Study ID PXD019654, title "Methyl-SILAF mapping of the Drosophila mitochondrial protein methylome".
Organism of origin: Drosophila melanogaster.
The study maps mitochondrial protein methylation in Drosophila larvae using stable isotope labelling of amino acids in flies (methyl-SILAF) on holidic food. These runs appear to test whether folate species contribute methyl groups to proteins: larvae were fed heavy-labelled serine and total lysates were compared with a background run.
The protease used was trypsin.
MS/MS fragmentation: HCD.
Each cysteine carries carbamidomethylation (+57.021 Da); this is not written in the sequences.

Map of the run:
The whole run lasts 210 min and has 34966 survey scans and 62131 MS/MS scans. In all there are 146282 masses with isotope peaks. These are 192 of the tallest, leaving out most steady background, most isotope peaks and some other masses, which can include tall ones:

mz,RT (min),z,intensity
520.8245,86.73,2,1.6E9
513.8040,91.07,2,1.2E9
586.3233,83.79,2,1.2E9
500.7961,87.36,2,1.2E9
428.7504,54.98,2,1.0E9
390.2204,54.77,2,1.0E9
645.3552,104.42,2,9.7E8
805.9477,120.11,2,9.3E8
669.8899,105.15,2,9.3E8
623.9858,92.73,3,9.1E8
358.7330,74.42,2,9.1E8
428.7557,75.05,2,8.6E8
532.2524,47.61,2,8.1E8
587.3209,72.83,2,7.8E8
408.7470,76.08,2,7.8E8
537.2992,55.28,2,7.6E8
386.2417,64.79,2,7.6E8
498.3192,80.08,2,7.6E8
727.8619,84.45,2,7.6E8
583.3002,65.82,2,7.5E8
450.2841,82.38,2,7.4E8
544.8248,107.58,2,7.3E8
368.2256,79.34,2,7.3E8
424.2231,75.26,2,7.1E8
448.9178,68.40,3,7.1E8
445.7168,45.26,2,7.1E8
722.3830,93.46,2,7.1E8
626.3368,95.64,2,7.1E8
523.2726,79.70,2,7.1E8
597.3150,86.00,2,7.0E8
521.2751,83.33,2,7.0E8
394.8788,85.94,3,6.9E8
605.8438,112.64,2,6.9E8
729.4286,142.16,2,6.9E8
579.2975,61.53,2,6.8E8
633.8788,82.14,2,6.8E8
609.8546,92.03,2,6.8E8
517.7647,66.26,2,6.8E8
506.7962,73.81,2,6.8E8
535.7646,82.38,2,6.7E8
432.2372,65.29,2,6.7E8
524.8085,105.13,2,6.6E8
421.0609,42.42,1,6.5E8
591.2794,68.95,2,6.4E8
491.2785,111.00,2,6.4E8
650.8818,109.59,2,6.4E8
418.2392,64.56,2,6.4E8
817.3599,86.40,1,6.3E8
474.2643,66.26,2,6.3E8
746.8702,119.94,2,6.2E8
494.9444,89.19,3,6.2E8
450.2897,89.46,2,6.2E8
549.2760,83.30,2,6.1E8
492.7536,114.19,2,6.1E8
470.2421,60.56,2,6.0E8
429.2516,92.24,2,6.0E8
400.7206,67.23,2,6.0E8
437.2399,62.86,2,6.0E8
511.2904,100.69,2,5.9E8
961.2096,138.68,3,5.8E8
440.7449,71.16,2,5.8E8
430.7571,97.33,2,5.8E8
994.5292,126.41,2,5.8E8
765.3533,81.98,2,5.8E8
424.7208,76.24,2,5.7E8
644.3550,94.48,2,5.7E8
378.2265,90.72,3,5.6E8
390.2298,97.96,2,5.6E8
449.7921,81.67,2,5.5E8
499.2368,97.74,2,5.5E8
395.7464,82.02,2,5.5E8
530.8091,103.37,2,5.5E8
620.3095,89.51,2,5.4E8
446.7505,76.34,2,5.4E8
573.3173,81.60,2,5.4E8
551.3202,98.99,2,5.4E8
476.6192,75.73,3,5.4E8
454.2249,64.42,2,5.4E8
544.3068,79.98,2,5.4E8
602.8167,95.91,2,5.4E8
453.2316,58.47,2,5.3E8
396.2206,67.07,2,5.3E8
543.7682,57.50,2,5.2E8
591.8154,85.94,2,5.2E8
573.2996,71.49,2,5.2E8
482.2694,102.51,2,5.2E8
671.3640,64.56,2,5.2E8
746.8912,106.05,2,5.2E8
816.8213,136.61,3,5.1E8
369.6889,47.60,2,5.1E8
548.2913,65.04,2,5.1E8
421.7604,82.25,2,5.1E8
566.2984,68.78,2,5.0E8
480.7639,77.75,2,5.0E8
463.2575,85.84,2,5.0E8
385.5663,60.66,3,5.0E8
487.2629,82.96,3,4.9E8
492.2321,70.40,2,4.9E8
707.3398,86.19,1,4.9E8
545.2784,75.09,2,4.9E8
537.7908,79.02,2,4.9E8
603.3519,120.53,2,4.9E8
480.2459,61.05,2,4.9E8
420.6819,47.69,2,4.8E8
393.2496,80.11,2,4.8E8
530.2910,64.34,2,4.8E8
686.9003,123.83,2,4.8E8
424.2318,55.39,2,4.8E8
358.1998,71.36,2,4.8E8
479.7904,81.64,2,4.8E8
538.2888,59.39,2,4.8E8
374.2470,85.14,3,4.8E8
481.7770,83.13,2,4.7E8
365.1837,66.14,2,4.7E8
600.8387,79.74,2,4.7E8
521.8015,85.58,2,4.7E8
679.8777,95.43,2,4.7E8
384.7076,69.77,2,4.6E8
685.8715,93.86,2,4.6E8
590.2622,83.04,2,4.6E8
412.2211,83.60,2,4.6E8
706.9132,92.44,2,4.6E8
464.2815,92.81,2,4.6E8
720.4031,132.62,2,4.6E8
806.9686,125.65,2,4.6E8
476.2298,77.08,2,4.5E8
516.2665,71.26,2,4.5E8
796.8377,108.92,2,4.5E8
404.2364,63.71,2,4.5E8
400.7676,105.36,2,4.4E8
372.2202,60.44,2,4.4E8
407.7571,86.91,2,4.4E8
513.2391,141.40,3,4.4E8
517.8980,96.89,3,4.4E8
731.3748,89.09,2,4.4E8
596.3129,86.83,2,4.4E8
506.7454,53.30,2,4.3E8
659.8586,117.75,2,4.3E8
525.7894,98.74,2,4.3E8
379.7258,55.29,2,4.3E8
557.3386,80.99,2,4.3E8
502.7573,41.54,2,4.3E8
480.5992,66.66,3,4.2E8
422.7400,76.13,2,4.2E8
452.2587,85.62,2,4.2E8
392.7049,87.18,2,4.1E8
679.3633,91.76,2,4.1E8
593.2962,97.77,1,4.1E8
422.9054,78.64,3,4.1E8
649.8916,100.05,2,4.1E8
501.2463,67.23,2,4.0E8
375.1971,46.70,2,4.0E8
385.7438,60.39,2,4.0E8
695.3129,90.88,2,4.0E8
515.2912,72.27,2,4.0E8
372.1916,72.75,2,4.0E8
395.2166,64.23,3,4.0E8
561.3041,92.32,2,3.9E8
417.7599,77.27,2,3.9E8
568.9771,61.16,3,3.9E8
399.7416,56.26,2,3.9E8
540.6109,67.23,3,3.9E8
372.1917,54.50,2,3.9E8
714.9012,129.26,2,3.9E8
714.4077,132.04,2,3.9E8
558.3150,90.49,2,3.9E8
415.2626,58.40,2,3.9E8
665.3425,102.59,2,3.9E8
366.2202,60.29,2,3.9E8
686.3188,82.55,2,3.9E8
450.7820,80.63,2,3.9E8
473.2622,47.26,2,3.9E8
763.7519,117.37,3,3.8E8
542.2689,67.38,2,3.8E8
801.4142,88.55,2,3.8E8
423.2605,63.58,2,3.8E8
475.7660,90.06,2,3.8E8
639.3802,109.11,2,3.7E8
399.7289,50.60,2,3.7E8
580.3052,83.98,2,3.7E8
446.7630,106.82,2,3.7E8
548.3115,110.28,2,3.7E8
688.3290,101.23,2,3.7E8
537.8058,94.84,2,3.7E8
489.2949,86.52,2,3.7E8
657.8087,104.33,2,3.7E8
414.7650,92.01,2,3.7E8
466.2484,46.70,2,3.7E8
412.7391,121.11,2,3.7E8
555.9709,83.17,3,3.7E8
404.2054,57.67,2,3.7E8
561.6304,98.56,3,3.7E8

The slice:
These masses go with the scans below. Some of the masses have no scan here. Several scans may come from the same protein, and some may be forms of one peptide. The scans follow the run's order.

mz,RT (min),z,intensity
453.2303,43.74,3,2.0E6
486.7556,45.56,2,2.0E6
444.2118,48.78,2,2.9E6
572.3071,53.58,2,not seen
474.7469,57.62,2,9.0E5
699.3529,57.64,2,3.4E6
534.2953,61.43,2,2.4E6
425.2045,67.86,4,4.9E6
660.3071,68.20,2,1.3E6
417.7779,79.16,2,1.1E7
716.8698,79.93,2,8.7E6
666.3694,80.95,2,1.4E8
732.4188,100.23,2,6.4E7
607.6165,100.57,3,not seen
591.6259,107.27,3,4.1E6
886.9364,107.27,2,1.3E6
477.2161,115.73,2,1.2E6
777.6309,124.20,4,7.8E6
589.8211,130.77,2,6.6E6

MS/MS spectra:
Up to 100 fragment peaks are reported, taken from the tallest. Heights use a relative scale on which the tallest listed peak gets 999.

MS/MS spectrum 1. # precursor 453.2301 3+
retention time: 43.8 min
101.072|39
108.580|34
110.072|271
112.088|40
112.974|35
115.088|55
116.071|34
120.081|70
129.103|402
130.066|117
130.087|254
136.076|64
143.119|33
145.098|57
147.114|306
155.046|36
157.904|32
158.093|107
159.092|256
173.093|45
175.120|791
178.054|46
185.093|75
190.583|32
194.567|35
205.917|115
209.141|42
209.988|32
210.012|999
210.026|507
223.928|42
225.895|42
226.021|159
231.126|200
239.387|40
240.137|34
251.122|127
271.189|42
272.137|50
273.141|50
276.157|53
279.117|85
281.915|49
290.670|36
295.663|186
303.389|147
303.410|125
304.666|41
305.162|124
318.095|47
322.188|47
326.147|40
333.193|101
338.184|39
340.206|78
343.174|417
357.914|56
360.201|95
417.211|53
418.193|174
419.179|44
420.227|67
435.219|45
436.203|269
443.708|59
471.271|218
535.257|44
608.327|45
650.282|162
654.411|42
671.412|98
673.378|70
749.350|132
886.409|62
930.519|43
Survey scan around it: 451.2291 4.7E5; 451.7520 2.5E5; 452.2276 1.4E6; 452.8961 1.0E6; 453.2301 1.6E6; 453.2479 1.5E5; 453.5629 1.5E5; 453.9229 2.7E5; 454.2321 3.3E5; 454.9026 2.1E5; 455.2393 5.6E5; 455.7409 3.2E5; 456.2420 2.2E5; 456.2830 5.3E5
Fragment matches:
343.174	b3
129.103	y1-H2O
147.114	y1
110.072	imm. H
159.092	imm. W
130.087	y1-NH3
471.271	b4
295.663	b5-H2O^2
650.282	y5
749.350	y6
333.193	y2
420.227	y3
886.409	y7
443.708	y7^2
318.095	internal-DDS
608.327	b5
535.257	y4
304.666	b5^2
326.147	b3-NH3
112.088	imm. R-NH3
Candidate peptides:
#1 RADKHVDDSWK isolated at M+1 | 0.99

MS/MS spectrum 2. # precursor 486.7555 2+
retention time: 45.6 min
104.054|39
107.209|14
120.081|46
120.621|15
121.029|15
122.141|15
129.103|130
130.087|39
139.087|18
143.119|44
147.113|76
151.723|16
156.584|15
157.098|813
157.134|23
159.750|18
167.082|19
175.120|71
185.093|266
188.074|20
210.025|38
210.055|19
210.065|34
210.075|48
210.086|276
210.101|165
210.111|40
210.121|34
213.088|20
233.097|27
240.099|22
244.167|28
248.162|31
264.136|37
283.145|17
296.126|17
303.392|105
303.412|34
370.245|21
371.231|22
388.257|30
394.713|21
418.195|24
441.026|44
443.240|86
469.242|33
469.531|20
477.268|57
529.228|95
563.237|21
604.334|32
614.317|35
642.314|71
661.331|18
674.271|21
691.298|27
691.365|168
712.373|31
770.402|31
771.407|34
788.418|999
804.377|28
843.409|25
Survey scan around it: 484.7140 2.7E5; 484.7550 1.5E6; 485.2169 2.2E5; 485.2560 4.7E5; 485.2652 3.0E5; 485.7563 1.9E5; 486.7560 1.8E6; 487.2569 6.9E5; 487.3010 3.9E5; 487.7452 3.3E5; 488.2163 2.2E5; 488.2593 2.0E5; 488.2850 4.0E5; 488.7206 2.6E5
Fragment matches:
788.418	y7
157.098	a2
185.093	b2
691.365	y6
129.103	y1-H2O
529.228	internal-PSSEQ
443.240	y8^2
147.113	y1
642.314	internal-PSSEQL
130.087	y1-NH3
264.136	b3-H2O
604.334	y5
770.402	y7-H2O
388.257	y3
371.231	y3-NH3
394.713	y7^2
370.245	y3-H2O
167.082	b2-H2O
Candidate peptides:
#1 SPPSSEQLK | 0.99

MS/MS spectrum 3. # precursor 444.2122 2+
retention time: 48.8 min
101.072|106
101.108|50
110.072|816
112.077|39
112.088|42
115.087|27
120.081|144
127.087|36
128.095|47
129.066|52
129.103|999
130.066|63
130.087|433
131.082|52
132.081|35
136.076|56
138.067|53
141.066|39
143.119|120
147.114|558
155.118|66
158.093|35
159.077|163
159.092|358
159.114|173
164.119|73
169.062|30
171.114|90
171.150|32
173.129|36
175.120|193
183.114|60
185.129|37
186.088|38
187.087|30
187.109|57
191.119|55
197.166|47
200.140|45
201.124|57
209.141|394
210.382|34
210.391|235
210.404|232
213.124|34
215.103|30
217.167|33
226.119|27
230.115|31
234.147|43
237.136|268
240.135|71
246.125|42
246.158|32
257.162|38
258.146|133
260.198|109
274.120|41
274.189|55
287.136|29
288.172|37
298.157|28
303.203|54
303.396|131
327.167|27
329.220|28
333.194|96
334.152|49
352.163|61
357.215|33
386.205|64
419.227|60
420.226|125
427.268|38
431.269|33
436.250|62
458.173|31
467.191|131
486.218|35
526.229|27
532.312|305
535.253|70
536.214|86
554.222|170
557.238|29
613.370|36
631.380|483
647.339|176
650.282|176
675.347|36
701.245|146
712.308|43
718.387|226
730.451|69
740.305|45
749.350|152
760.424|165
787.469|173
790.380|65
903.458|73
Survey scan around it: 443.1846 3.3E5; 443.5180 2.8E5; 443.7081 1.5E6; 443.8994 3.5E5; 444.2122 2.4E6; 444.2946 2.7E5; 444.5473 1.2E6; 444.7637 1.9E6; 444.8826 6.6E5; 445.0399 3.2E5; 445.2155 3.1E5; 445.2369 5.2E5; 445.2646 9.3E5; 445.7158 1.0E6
Fragment matches:
129.103	y1-H2O
110.072	imm. H
147.114	y1
130.087	y1-NH3
209.141	a2
159.092	imm. W
237.136	b2
650.282	y5
554.222	b5
749.350	y6
467.191	b4
420.226	y3
333.194	y2
536.214	b5-H2O
535.253	y4
352.163	b3
101.108	imm. K
334.152	b3-H2O
740.305	b6
712.308	a6
526.229	a5
Candidate peptides:
#1 HVDDSWK isolated at M+1 | 0.99

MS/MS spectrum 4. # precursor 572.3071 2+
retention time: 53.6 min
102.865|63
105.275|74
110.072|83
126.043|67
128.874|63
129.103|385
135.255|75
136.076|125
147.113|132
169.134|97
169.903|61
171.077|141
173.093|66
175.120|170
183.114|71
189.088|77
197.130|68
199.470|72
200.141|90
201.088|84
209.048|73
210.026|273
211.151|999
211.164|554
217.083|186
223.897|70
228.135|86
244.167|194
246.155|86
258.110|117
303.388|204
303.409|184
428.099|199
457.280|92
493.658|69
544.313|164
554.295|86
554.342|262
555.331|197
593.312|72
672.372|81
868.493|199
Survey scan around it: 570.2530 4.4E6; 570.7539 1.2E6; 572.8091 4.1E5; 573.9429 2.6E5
Fragment matches:
129.103	y1-H2O
868.493	y8
544.313	y5
171.077	b2-H2O
147.113	y1
258.110	b3-H2O
457.280	y4
672.372	y6
189.088	b2
Candidate peptides:
#1 TSSPVQSPVNK | 0.99

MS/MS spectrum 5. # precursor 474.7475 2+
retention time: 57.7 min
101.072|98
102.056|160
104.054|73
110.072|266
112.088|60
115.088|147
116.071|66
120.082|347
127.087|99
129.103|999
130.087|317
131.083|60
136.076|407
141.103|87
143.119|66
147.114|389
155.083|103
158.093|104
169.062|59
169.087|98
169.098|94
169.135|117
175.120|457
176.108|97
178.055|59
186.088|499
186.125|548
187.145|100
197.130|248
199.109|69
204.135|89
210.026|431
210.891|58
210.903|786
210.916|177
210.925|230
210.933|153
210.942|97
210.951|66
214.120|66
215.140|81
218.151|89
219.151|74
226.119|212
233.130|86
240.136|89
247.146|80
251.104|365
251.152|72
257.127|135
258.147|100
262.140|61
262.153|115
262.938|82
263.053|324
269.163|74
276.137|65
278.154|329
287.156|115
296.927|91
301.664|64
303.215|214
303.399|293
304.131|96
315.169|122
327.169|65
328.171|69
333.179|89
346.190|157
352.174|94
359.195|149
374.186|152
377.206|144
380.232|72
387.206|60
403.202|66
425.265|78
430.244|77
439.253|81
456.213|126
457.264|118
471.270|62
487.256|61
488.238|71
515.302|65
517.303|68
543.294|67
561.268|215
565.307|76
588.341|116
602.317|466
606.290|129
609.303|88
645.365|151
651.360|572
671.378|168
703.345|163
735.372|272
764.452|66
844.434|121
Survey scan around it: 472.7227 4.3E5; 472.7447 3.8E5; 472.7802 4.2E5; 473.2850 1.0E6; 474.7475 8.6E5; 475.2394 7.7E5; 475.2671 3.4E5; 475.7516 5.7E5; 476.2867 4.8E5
Fragment matches:
129.103	y1-H2O
186.125	a2
147.114	y1
130.087	y1-NH3
735.372	y7
671.378	y7-CH4SO
102.056	imm. E
315.169	y3-H2O
588.341	y6
204.135	y2
333.179	y3
104.054	imm. M
517.303	y5
214.120	b2
Candidate peptides:
#1 NVM(ox)AAIEGK | 0.90

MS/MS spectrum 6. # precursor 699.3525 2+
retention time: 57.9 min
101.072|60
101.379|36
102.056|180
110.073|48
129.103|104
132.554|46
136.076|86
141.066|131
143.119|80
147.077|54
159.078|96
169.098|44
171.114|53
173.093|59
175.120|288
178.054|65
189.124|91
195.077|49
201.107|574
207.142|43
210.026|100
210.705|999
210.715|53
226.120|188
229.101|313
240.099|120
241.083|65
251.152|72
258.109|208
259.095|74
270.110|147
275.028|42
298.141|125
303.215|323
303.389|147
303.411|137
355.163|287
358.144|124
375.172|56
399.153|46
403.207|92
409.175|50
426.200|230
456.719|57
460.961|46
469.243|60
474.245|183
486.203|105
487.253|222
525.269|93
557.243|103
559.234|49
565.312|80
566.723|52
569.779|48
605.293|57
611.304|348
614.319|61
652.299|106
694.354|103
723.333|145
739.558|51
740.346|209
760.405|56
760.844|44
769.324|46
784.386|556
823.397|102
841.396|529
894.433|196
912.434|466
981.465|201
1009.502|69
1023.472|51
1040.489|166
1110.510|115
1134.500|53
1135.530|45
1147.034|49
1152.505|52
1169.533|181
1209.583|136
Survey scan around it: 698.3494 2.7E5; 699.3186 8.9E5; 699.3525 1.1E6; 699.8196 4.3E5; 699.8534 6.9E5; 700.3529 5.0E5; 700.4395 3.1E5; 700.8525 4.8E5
Fragment matches:
784.386	b7
487.253	b4
894.433	y9-NH3
102.056	imm. E
1040.489	y10
1209.583	b11
189.124	y2
1009.502	b9
614.319	y6
101.072	imm. Q
469.243	b4-H2O
605.293	b11^2
171.114	y2-H2O
1023.472	y10-NH3
569.779	b10^2
Candidate peptides:
#1 KQTEPAEPQEAVA | 0.75

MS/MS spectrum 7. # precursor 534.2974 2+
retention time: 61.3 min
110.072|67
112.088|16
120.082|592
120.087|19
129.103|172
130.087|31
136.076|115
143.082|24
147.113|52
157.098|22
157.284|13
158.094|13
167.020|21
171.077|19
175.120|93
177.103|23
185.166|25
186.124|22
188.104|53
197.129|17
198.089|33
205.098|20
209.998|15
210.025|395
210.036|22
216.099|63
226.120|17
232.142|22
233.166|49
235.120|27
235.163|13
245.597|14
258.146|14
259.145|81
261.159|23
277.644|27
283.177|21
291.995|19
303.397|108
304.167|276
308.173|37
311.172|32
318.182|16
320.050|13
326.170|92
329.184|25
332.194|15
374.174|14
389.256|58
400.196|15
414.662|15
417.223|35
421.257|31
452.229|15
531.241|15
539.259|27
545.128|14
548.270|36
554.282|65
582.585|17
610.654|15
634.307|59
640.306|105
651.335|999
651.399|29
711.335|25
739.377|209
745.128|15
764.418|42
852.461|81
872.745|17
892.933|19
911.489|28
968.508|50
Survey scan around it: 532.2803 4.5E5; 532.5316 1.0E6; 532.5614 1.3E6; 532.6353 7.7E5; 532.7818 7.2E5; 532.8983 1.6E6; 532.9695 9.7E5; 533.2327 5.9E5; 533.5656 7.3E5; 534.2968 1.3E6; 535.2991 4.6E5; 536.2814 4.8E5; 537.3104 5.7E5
Fragment matches:
651.335	y5
120.082	imm. F
304.167	b3
129.103	a2
175.120	y1
326.170	y5^2
110.072	imm. H
554.282	y4
634.307	y5-NH3
968.508	y8
233.166	internal-FI-CO
764.418	y6
417.223	y3
911.489	y7
277.644	y4^2
235.120	internal-PH
177.103	internal-GF-CO
261.159	internal-FI
157.098	b2
205.098	internal-GF
318.182	internal-GFI
112.088	imm. R-NH3
400.196	y3-NH3
158.094	y1-NH3
Candidate peptides:
#1 VGFIPHNQR | 0.90
Apparently also in the isolation window: NTIVTSYNR, charge 2, m/z 534.28; its peaks: b2 216.099, b3 329.184, y3 452.229, y4 539.259, y5 640.306, y6 739.377, y7 852.461

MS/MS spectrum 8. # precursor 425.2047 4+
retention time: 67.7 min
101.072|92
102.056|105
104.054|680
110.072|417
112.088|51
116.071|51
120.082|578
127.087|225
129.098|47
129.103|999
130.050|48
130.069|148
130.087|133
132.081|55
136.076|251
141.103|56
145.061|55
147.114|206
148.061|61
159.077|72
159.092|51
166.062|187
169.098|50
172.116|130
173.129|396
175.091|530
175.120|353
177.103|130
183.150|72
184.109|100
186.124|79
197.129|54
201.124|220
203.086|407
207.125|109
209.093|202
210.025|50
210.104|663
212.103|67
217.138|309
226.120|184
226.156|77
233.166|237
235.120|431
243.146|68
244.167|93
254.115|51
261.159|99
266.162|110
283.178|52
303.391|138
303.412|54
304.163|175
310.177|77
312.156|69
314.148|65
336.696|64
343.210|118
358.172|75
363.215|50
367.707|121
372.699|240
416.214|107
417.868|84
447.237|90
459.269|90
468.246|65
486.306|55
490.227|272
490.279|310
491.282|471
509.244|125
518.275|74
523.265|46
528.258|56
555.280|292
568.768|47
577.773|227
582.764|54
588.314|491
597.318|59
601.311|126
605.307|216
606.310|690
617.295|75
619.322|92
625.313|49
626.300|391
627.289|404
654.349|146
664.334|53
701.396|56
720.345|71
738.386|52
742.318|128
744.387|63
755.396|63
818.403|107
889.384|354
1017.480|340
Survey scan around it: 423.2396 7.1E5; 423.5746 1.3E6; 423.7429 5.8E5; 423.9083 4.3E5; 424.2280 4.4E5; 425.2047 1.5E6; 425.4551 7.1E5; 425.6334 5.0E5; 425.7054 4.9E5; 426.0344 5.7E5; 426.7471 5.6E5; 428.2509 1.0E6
Fragment matches:
104.054	imm. M
120.082	imm. F
175.091	a2
110.072	imm. H
203.086	b2
627.289	y5
626.300	y10^2
889.384	y7
175.120	y1
1017.480	y8
490.227	y4
577.773	y9^2
304.163	y2
742.318	y6
509.244	y8^2
102.056	imm. E
417.868	y10^3
617.295	y10-H2O^2
314.148	y5^2
528.258	internal-HKFD
112.088	imm. R-NH3
363.215	internal-PHK
625.313	internal-PHKFD
568.768	y9-H2O^2
Candidate peptides:
#1 MAMIPHKFDHGEER | 0.99

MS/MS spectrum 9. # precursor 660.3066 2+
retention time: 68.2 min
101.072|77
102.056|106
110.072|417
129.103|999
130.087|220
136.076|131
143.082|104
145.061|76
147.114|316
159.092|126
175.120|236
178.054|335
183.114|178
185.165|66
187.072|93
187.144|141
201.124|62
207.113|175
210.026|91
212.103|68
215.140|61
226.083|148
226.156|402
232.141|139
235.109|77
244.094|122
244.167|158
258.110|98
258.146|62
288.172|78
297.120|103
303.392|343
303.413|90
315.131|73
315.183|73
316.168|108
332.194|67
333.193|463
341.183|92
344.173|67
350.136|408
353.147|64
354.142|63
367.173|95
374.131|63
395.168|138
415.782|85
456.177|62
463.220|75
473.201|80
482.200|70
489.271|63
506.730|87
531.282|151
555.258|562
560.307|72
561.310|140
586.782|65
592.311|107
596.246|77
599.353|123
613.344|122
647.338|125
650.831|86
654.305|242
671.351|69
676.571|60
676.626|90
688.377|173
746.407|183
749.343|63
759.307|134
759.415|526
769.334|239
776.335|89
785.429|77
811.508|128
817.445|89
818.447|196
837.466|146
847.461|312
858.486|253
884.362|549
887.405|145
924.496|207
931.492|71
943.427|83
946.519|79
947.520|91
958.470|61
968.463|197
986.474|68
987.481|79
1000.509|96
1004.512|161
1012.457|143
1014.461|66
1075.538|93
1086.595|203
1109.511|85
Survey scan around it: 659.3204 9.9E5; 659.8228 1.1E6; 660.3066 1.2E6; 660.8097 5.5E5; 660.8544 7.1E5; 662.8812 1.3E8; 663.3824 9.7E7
Fragment matches:
555.258	y9^2
884.362	y7
654.305	y5
769.334	y6
175.120	y1
183.114	a2
1012.457	y8
232.141	y2
136.076	imm. Y
506.730	y8^2
1109.511	y9
101.072	imm. Q
Candidate peptides:
#1 (pyro)-QVPKDDCYVGR | 0.90
Apparently also in the isolation window: SGDNVTVSVENAK, charge 2, m/z 660.33; its peaks: b2 145.061, y1 147.114, y3 332.194, b4 374.131, b5 473.201, y5 560.307, y6 647.338, y7 746.407, y8 847.461, y9 946.519

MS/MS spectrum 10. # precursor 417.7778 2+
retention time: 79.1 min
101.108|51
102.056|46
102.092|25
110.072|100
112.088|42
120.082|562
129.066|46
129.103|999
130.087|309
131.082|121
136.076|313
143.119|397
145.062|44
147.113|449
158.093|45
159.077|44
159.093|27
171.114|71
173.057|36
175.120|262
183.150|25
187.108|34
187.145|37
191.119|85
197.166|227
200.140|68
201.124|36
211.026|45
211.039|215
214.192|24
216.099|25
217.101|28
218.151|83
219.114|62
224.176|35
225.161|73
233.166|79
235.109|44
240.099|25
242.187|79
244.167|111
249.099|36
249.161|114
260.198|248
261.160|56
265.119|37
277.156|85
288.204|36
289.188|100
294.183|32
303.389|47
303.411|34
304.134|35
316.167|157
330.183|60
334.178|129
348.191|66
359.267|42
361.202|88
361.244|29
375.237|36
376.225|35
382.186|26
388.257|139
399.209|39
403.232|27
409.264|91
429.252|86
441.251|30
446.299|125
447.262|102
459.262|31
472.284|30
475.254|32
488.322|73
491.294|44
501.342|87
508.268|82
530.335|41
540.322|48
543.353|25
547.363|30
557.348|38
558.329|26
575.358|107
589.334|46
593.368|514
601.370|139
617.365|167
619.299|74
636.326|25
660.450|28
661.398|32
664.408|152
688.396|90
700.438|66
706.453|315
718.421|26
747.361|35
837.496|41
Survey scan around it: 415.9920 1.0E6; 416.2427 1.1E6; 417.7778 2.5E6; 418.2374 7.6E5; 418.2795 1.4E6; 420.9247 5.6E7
Fragment matches:
129.103	y1-H2O
120.082	imm. F
593.368	y5
147.113	y1
706.453	y6
130.087	y1-NH3
260.198	y2
316.167	internal-FSV-H2O
334.178	internal-FSV
446.299	y4
575.358	b5
447.262	internal-IFSV
409.264	precursor-NH3^2
242.187	b2
225.161	b2-NH3
348.191	internal-IFS
330.183	internal-IFS-H2O
101.108	a1
359.267	y3
557.348	b5-H2O
224.176	b2-H2O
459.262	b4-NH3
547.363	a5
558.329	b5-NH3
214.192	a2
Candidate peptides:
#1 KIFSVLK | 0.99

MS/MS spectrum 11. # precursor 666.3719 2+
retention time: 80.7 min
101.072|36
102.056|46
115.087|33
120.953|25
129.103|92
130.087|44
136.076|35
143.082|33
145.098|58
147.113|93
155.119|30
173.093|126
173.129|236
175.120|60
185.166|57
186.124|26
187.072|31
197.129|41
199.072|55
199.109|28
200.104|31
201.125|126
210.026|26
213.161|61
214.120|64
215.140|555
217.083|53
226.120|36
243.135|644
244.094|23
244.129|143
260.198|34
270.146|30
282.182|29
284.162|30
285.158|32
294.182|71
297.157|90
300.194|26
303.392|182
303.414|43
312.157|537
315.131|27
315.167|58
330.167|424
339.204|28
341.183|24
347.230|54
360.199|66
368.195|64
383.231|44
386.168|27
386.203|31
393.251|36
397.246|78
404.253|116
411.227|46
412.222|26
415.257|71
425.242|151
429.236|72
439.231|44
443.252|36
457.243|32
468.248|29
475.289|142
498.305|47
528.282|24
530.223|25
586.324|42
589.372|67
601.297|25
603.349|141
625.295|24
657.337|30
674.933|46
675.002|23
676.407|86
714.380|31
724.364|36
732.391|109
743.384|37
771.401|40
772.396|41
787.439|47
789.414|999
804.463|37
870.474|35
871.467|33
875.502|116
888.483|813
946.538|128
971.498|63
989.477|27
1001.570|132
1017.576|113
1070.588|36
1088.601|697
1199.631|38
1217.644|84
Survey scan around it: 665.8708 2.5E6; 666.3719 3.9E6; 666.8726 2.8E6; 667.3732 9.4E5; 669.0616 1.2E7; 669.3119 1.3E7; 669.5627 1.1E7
Fragment matches:
244.129	b3
475.289	y4-NH3
946.538	y9
173.093	b2
875.502	y8
1017.576	y10
147.113	y1
129.103	y1-H2O
297.157	b4-H2O
676.407	y6
294.182	y2
589.372	y5
214.120	internal-AAA
368.195	b5-H2O
145.098	a2
315.167	b4
787.439	y7-NH3
439.231	b6-H2O
383.231	internal-SPVV
130.087	y1-NH3
804.463	y7
101.072	imm. Q
226.120	b3-H2O
393.251	y3
457.243	b6
285.158	internal-AAAA
386.203	b5
284.162	internal-SPV
412.222	internal-QSPV
528.282	b7
Candidate peptides:
#1 TAAAAAAQSPVVFK | 0.99
Apparently also in the isolation window: IESIVGEQAGSIK, charge 2, m/z 665.86; its peaks: b2 243.135, y2 260.198, b3 330.167, y3 347.230, y4 404.253, b4 443.252, y6 603.349, y7 732.391, y8 789.414, y9 888.483, y10 1001.570, y11 1088.601, y12 1217.644

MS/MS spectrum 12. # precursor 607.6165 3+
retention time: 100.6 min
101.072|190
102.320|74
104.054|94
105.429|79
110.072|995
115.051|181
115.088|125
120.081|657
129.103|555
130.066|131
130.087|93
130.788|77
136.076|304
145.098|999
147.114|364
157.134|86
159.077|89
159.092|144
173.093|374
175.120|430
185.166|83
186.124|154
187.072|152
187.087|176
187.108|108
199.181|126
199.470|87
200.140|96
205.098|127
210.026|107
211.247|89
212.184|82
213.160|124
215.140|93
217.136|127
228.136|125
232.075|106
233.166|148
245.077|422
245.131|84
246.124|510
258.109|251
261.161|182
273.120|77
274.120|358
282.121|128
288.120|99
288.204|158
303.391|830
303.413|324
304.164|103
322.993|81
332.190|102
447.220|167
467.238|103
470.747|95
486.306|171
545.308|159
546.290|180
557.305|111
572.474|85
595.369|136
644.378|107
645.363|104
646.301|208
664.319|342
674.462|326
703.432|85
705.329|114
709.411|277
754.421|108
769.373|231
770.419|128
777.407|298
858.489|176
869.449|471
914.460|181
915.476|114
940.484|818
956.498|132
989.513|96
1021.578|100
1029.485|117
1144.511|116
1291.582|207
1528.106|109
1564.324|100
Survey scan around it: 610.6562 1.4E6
Fragment matches:
145.098	a2
110.072	imm. H
120.081	imm. F
175.120	y1
173.093	b2
664.319	y5
777.407	y6
646.301	y10^2
1291.582	y10
914.460	y7
1029.485	y8
1144.511	y9
288.120	b3
Candidate peptides:
#1 TADEIFDDHLNNFNR | 0.99

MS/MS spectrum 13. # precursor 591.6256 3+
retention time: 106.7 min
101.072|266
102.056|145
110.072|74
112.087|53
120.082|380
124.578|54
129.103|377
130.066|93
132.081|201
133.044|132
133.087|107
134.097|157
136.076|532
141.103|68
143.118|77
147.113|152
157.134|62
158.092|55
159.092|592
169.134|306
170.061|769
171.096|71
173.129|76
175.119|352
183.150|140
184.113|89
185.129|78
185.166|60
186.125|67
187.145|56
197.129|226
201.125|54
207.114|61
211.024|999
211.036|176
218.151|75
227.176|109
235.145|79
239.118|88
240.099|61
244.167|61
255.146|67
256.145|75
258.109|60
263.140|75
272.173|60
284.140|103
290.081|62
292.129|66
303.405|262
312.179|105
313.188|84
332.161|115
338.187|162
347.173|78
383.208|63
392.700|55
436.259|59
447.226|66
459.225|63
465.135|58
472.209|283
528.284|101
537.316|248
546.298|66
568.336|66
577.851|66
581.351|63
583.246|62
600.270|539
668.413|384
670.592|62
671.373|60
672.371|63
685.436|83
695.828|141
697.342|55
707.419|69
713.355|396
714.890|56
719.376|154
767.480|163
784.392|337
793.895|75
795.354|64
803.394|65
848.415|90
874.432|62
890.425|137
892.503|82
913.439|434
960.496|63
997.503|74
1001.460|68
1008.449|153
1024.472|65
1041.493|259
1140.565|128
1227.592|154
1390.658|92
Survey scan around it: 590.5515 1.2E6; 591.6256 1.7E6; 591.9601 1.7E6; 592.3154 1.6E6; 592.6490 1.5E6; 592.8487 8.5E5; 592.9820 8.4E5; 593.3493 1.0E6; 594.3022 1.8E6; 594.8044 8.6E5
Fragment matches:
159.092	imm. W
600.270	y4
136.076	imm. Y
913.439	y7
713.355	y5
175.119	y1
784.392	y6
472.209	y3
101.072	imm. Q
1041.493	y8
1227.592	y10
102.056	imm. E
695.828	y11^2
133.044	imm. C(cam)
1140.565	y9
312.179	y2
284.140	b2
1390.658	y11
313.188	internal-AIQ
256.145	a2
793.895	y13^2
110.072	imm. H
292.129	y4-NH3^2
447.226	internal-PVYS
546.298	internal-PVYSV
1024.472	y8-NH3
383.208	b3
583.246	y4-NH3
392.700	y6^2
158.092	y1-NH3
112.087	imm. R-NH3
Candidate peptides:
#1 WPVYSVQEAIQCHR | 0.99
Apparently also in the isolation window: GLREVLVCEGPEAFAK, charge 3, m/z 592.31; its peaks: y1 147.113, y2 218.151, y4 436.259, b6 668.413, y7 719.376, b7 767.480, y8 848.415, y9 1008.449

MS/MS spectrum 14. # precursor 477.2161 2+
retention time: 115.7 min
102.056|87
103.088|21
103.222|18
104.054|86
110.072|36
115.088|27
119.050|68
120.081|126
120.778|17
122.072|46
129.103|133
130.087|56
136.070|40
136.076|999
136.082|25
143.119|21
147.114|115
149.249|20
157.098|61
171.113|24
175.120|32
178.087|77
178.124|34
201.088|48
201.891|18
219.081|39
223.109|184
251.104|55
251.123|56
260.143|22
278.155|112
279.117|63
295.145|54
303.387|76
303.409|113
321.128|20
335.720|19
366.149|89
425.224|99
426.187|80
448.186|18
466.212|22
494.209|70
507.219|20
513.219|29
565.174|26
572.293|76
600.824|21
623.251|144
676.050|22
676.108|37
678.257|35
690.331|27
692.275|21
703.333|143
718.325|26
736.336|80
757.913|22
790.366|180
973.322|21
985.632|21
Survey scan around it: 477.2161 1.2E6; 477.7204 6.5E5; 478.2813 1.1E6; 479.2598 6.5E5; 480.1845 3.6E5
Fragment matches:
136.076	imm. Y
223.109	a2
790.366	y6
703.333	y5
129.103	y1-H2O
120.081	imm. F
147.114	y1
278.155	y2
425.224	y3
366.149	internal-SMF
104.054	imm. M
426.187	internal-MFF
572.293	y4
279.117	internal-MF
130.087	y1-NH3
251.123	internal-MF-CO
251.104	b2
295.145	internal-FF
219.081	internal-SM
513.219	internal-SMFF
260.143	y2-H2O
Candidate peptides:
#1 YSMFFMK | 0.90

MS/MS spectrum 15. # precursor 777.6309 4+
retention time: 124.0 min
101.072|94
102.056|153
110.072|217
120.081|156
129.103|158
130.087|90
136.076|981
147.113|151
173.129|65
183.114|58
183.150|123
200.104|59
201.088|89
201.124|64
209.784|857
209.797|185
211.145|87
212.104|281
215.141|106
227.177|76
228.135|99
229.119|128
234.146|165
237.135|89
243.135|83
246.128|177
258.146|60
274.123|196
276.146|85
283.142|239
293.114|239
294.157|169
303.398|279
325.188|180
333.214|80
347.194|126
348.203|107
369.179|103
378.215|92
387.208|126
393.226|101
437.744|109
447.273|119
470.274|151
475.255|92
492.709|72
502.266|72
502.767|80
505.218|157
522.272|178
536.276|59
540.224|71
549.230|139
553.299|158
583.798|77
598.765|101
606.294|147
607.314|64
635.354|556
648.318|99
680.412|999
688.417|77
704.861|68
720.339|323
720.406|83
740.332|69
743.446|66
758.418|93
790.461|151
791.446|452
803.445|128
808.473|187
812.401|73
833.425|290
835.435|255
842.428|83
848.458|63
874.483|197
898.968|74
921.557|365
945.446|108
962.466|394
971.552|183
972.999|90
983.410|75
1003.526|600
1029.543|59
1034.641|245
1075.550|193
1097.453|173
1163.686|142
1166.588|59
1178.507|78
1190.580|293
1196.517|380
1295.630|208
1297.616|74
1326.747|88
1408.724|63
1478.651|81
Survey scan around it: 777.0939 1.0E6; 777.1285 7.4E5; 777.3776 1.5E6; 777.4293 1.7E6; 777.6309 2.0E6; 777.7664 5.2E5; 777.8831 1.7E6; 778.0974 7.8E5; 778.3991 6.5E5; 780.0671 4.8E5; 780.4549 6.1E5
Fragment matches:
136.076	imm. Y
962.466	y8
1196.517	b10
720.339	y6
1190.580	y10
833.425	y7
283.142	internal-PNA
110.072	imm. H
274.123	b7^3
1075.550	y9
325.188	internal-PLN
1097.453	b9
553.299	internal-PLNLD
129.103	y1-H2O
505.218	b4
102.056	a1
147.113	y1
606.294	y5
549.230	b9^2
347.194	y3
945.446	y8-NH3
598.765	b10^2
101.072	imm. Q
475.255	y4
130.087	y1-NH3
1478.651	b13
1178.507	b10-H2O
983.410	b8
540.224	b9-H2O^2
258.146	y2-H2O
Candidate peptides:
#1 ETHHPSMYNVPNAPLNLDIELNMQAEK isolated at M+2 | 0.95

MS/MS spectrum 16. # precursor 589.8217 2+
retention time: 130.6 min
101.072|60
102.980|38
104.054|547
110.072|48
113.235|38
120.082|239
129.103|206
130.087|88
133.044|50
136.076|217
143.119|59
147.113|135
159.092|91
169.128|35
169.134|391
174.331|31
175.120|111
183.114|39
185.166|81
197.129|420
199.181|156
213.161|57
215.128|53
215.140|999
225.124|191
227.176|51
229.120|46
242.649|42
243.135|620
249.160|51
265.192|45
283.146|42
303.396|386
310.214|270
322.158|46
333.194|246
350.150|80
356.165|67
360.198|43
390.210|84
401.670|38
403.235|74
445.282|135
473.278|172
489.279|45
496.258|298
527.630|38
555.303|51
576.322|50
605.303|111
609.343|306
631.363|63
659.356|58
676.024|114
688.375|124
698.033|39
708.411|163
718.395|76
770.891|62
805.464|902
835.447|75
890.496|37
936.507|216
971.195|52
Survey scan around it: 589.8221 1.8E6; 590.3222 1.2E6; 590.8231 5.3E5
Fragment matches:
215.140	a2
805.464	y6
243.135	b2
104.054	imm. M
197.129	internal-PV
169.134	internal-PV-CO
609.343	y4
496.258	y3
310.214	internal-PVL
333.194	y2
136.076	imm. Y
936.507	y7
129.103	y1-H2O
225.124	b2-H2O
473.278	internal-PVLY
708.411	y5
147.113	y1
159.092	imm. W
130.087	y1-NH3
185.166	internal-VL-CO
350.150	internal-YW
403.235	y6^2
356.165	b3-H2O
659.356	internal-PVLYW
213.161	internal-VL
322.158	internal-YW-CO
Candidate peptides:
#1 ELMPVLYWK | 0.99

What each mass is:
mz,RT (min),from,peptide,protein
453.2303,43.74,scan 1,RADKHVDDSWK isolated at M+1,mRpL1
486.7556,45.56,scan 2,SPPSSEQLK,mRpL1
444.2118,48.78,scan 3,HVDDSWK isolated at M+1,mRpL1
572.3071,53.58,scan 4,TSSPVQSPVNK,Amph
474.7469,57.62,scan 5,NVM(ox)AAIEGK,Sqor
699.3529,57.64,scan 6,KQTEPAEPQEAVA (uncertain),"mRpL1, if the peptide is right"
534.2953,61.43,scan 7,VGFIPHNQR,mRpL1
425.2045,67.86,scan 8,MAMIPHKFDHGEER,mRpL1
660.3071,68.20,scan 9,(pyro)-QVPKDDCYVGR,mRpL1
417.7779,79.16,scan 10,KIFSVLK,Sqor
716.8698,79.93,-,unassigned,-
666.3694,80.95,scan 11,TAAAAAAQSPVVFK,Sqor
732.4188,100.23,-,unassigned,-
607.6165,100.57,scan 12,TADEIFDDHLNNFNR,Amph
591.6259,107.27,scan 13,WPVYSVQEAIQCHR,mRpL1
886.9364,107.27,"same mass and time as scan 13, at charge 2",WPVYSVQEAIQCHR,mRpL1
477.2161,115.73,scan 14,YSMFFMK,Sqor
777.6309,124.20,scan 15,ETHHPSMYNVPNAPLNLDIELNMQAEK isolated at M+2,mRpL1
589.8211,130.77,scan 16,ELMPVLYWK,Sqor

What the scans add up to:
- Scans 1, 2, 3, 7, 8, 9, 13 and 15: 8 peptides of Large ribosomal subunit protein uL1m (mRpL1, Q9VHT5). These scans cover residues 53-61, 69-90, 94-134, 145-158 and 307-315 of its 354 residues. Scan 6 may belong here too.
- Scans 4 and 12: 2 peptides of Amphiphysin (Amph, Q7KLE5). These scans cover residues 34-48 and 257-267 of its 602 residues.
- Scans 5, 10, 11, 14 and 16: 5 peptides of Sulfide:quinone oxidoreductase, mitochondrial (Sqor, Q9VZF6). These scans cover residues 348-370, 415-421, 423-431 and 446-452 of its 457 residues.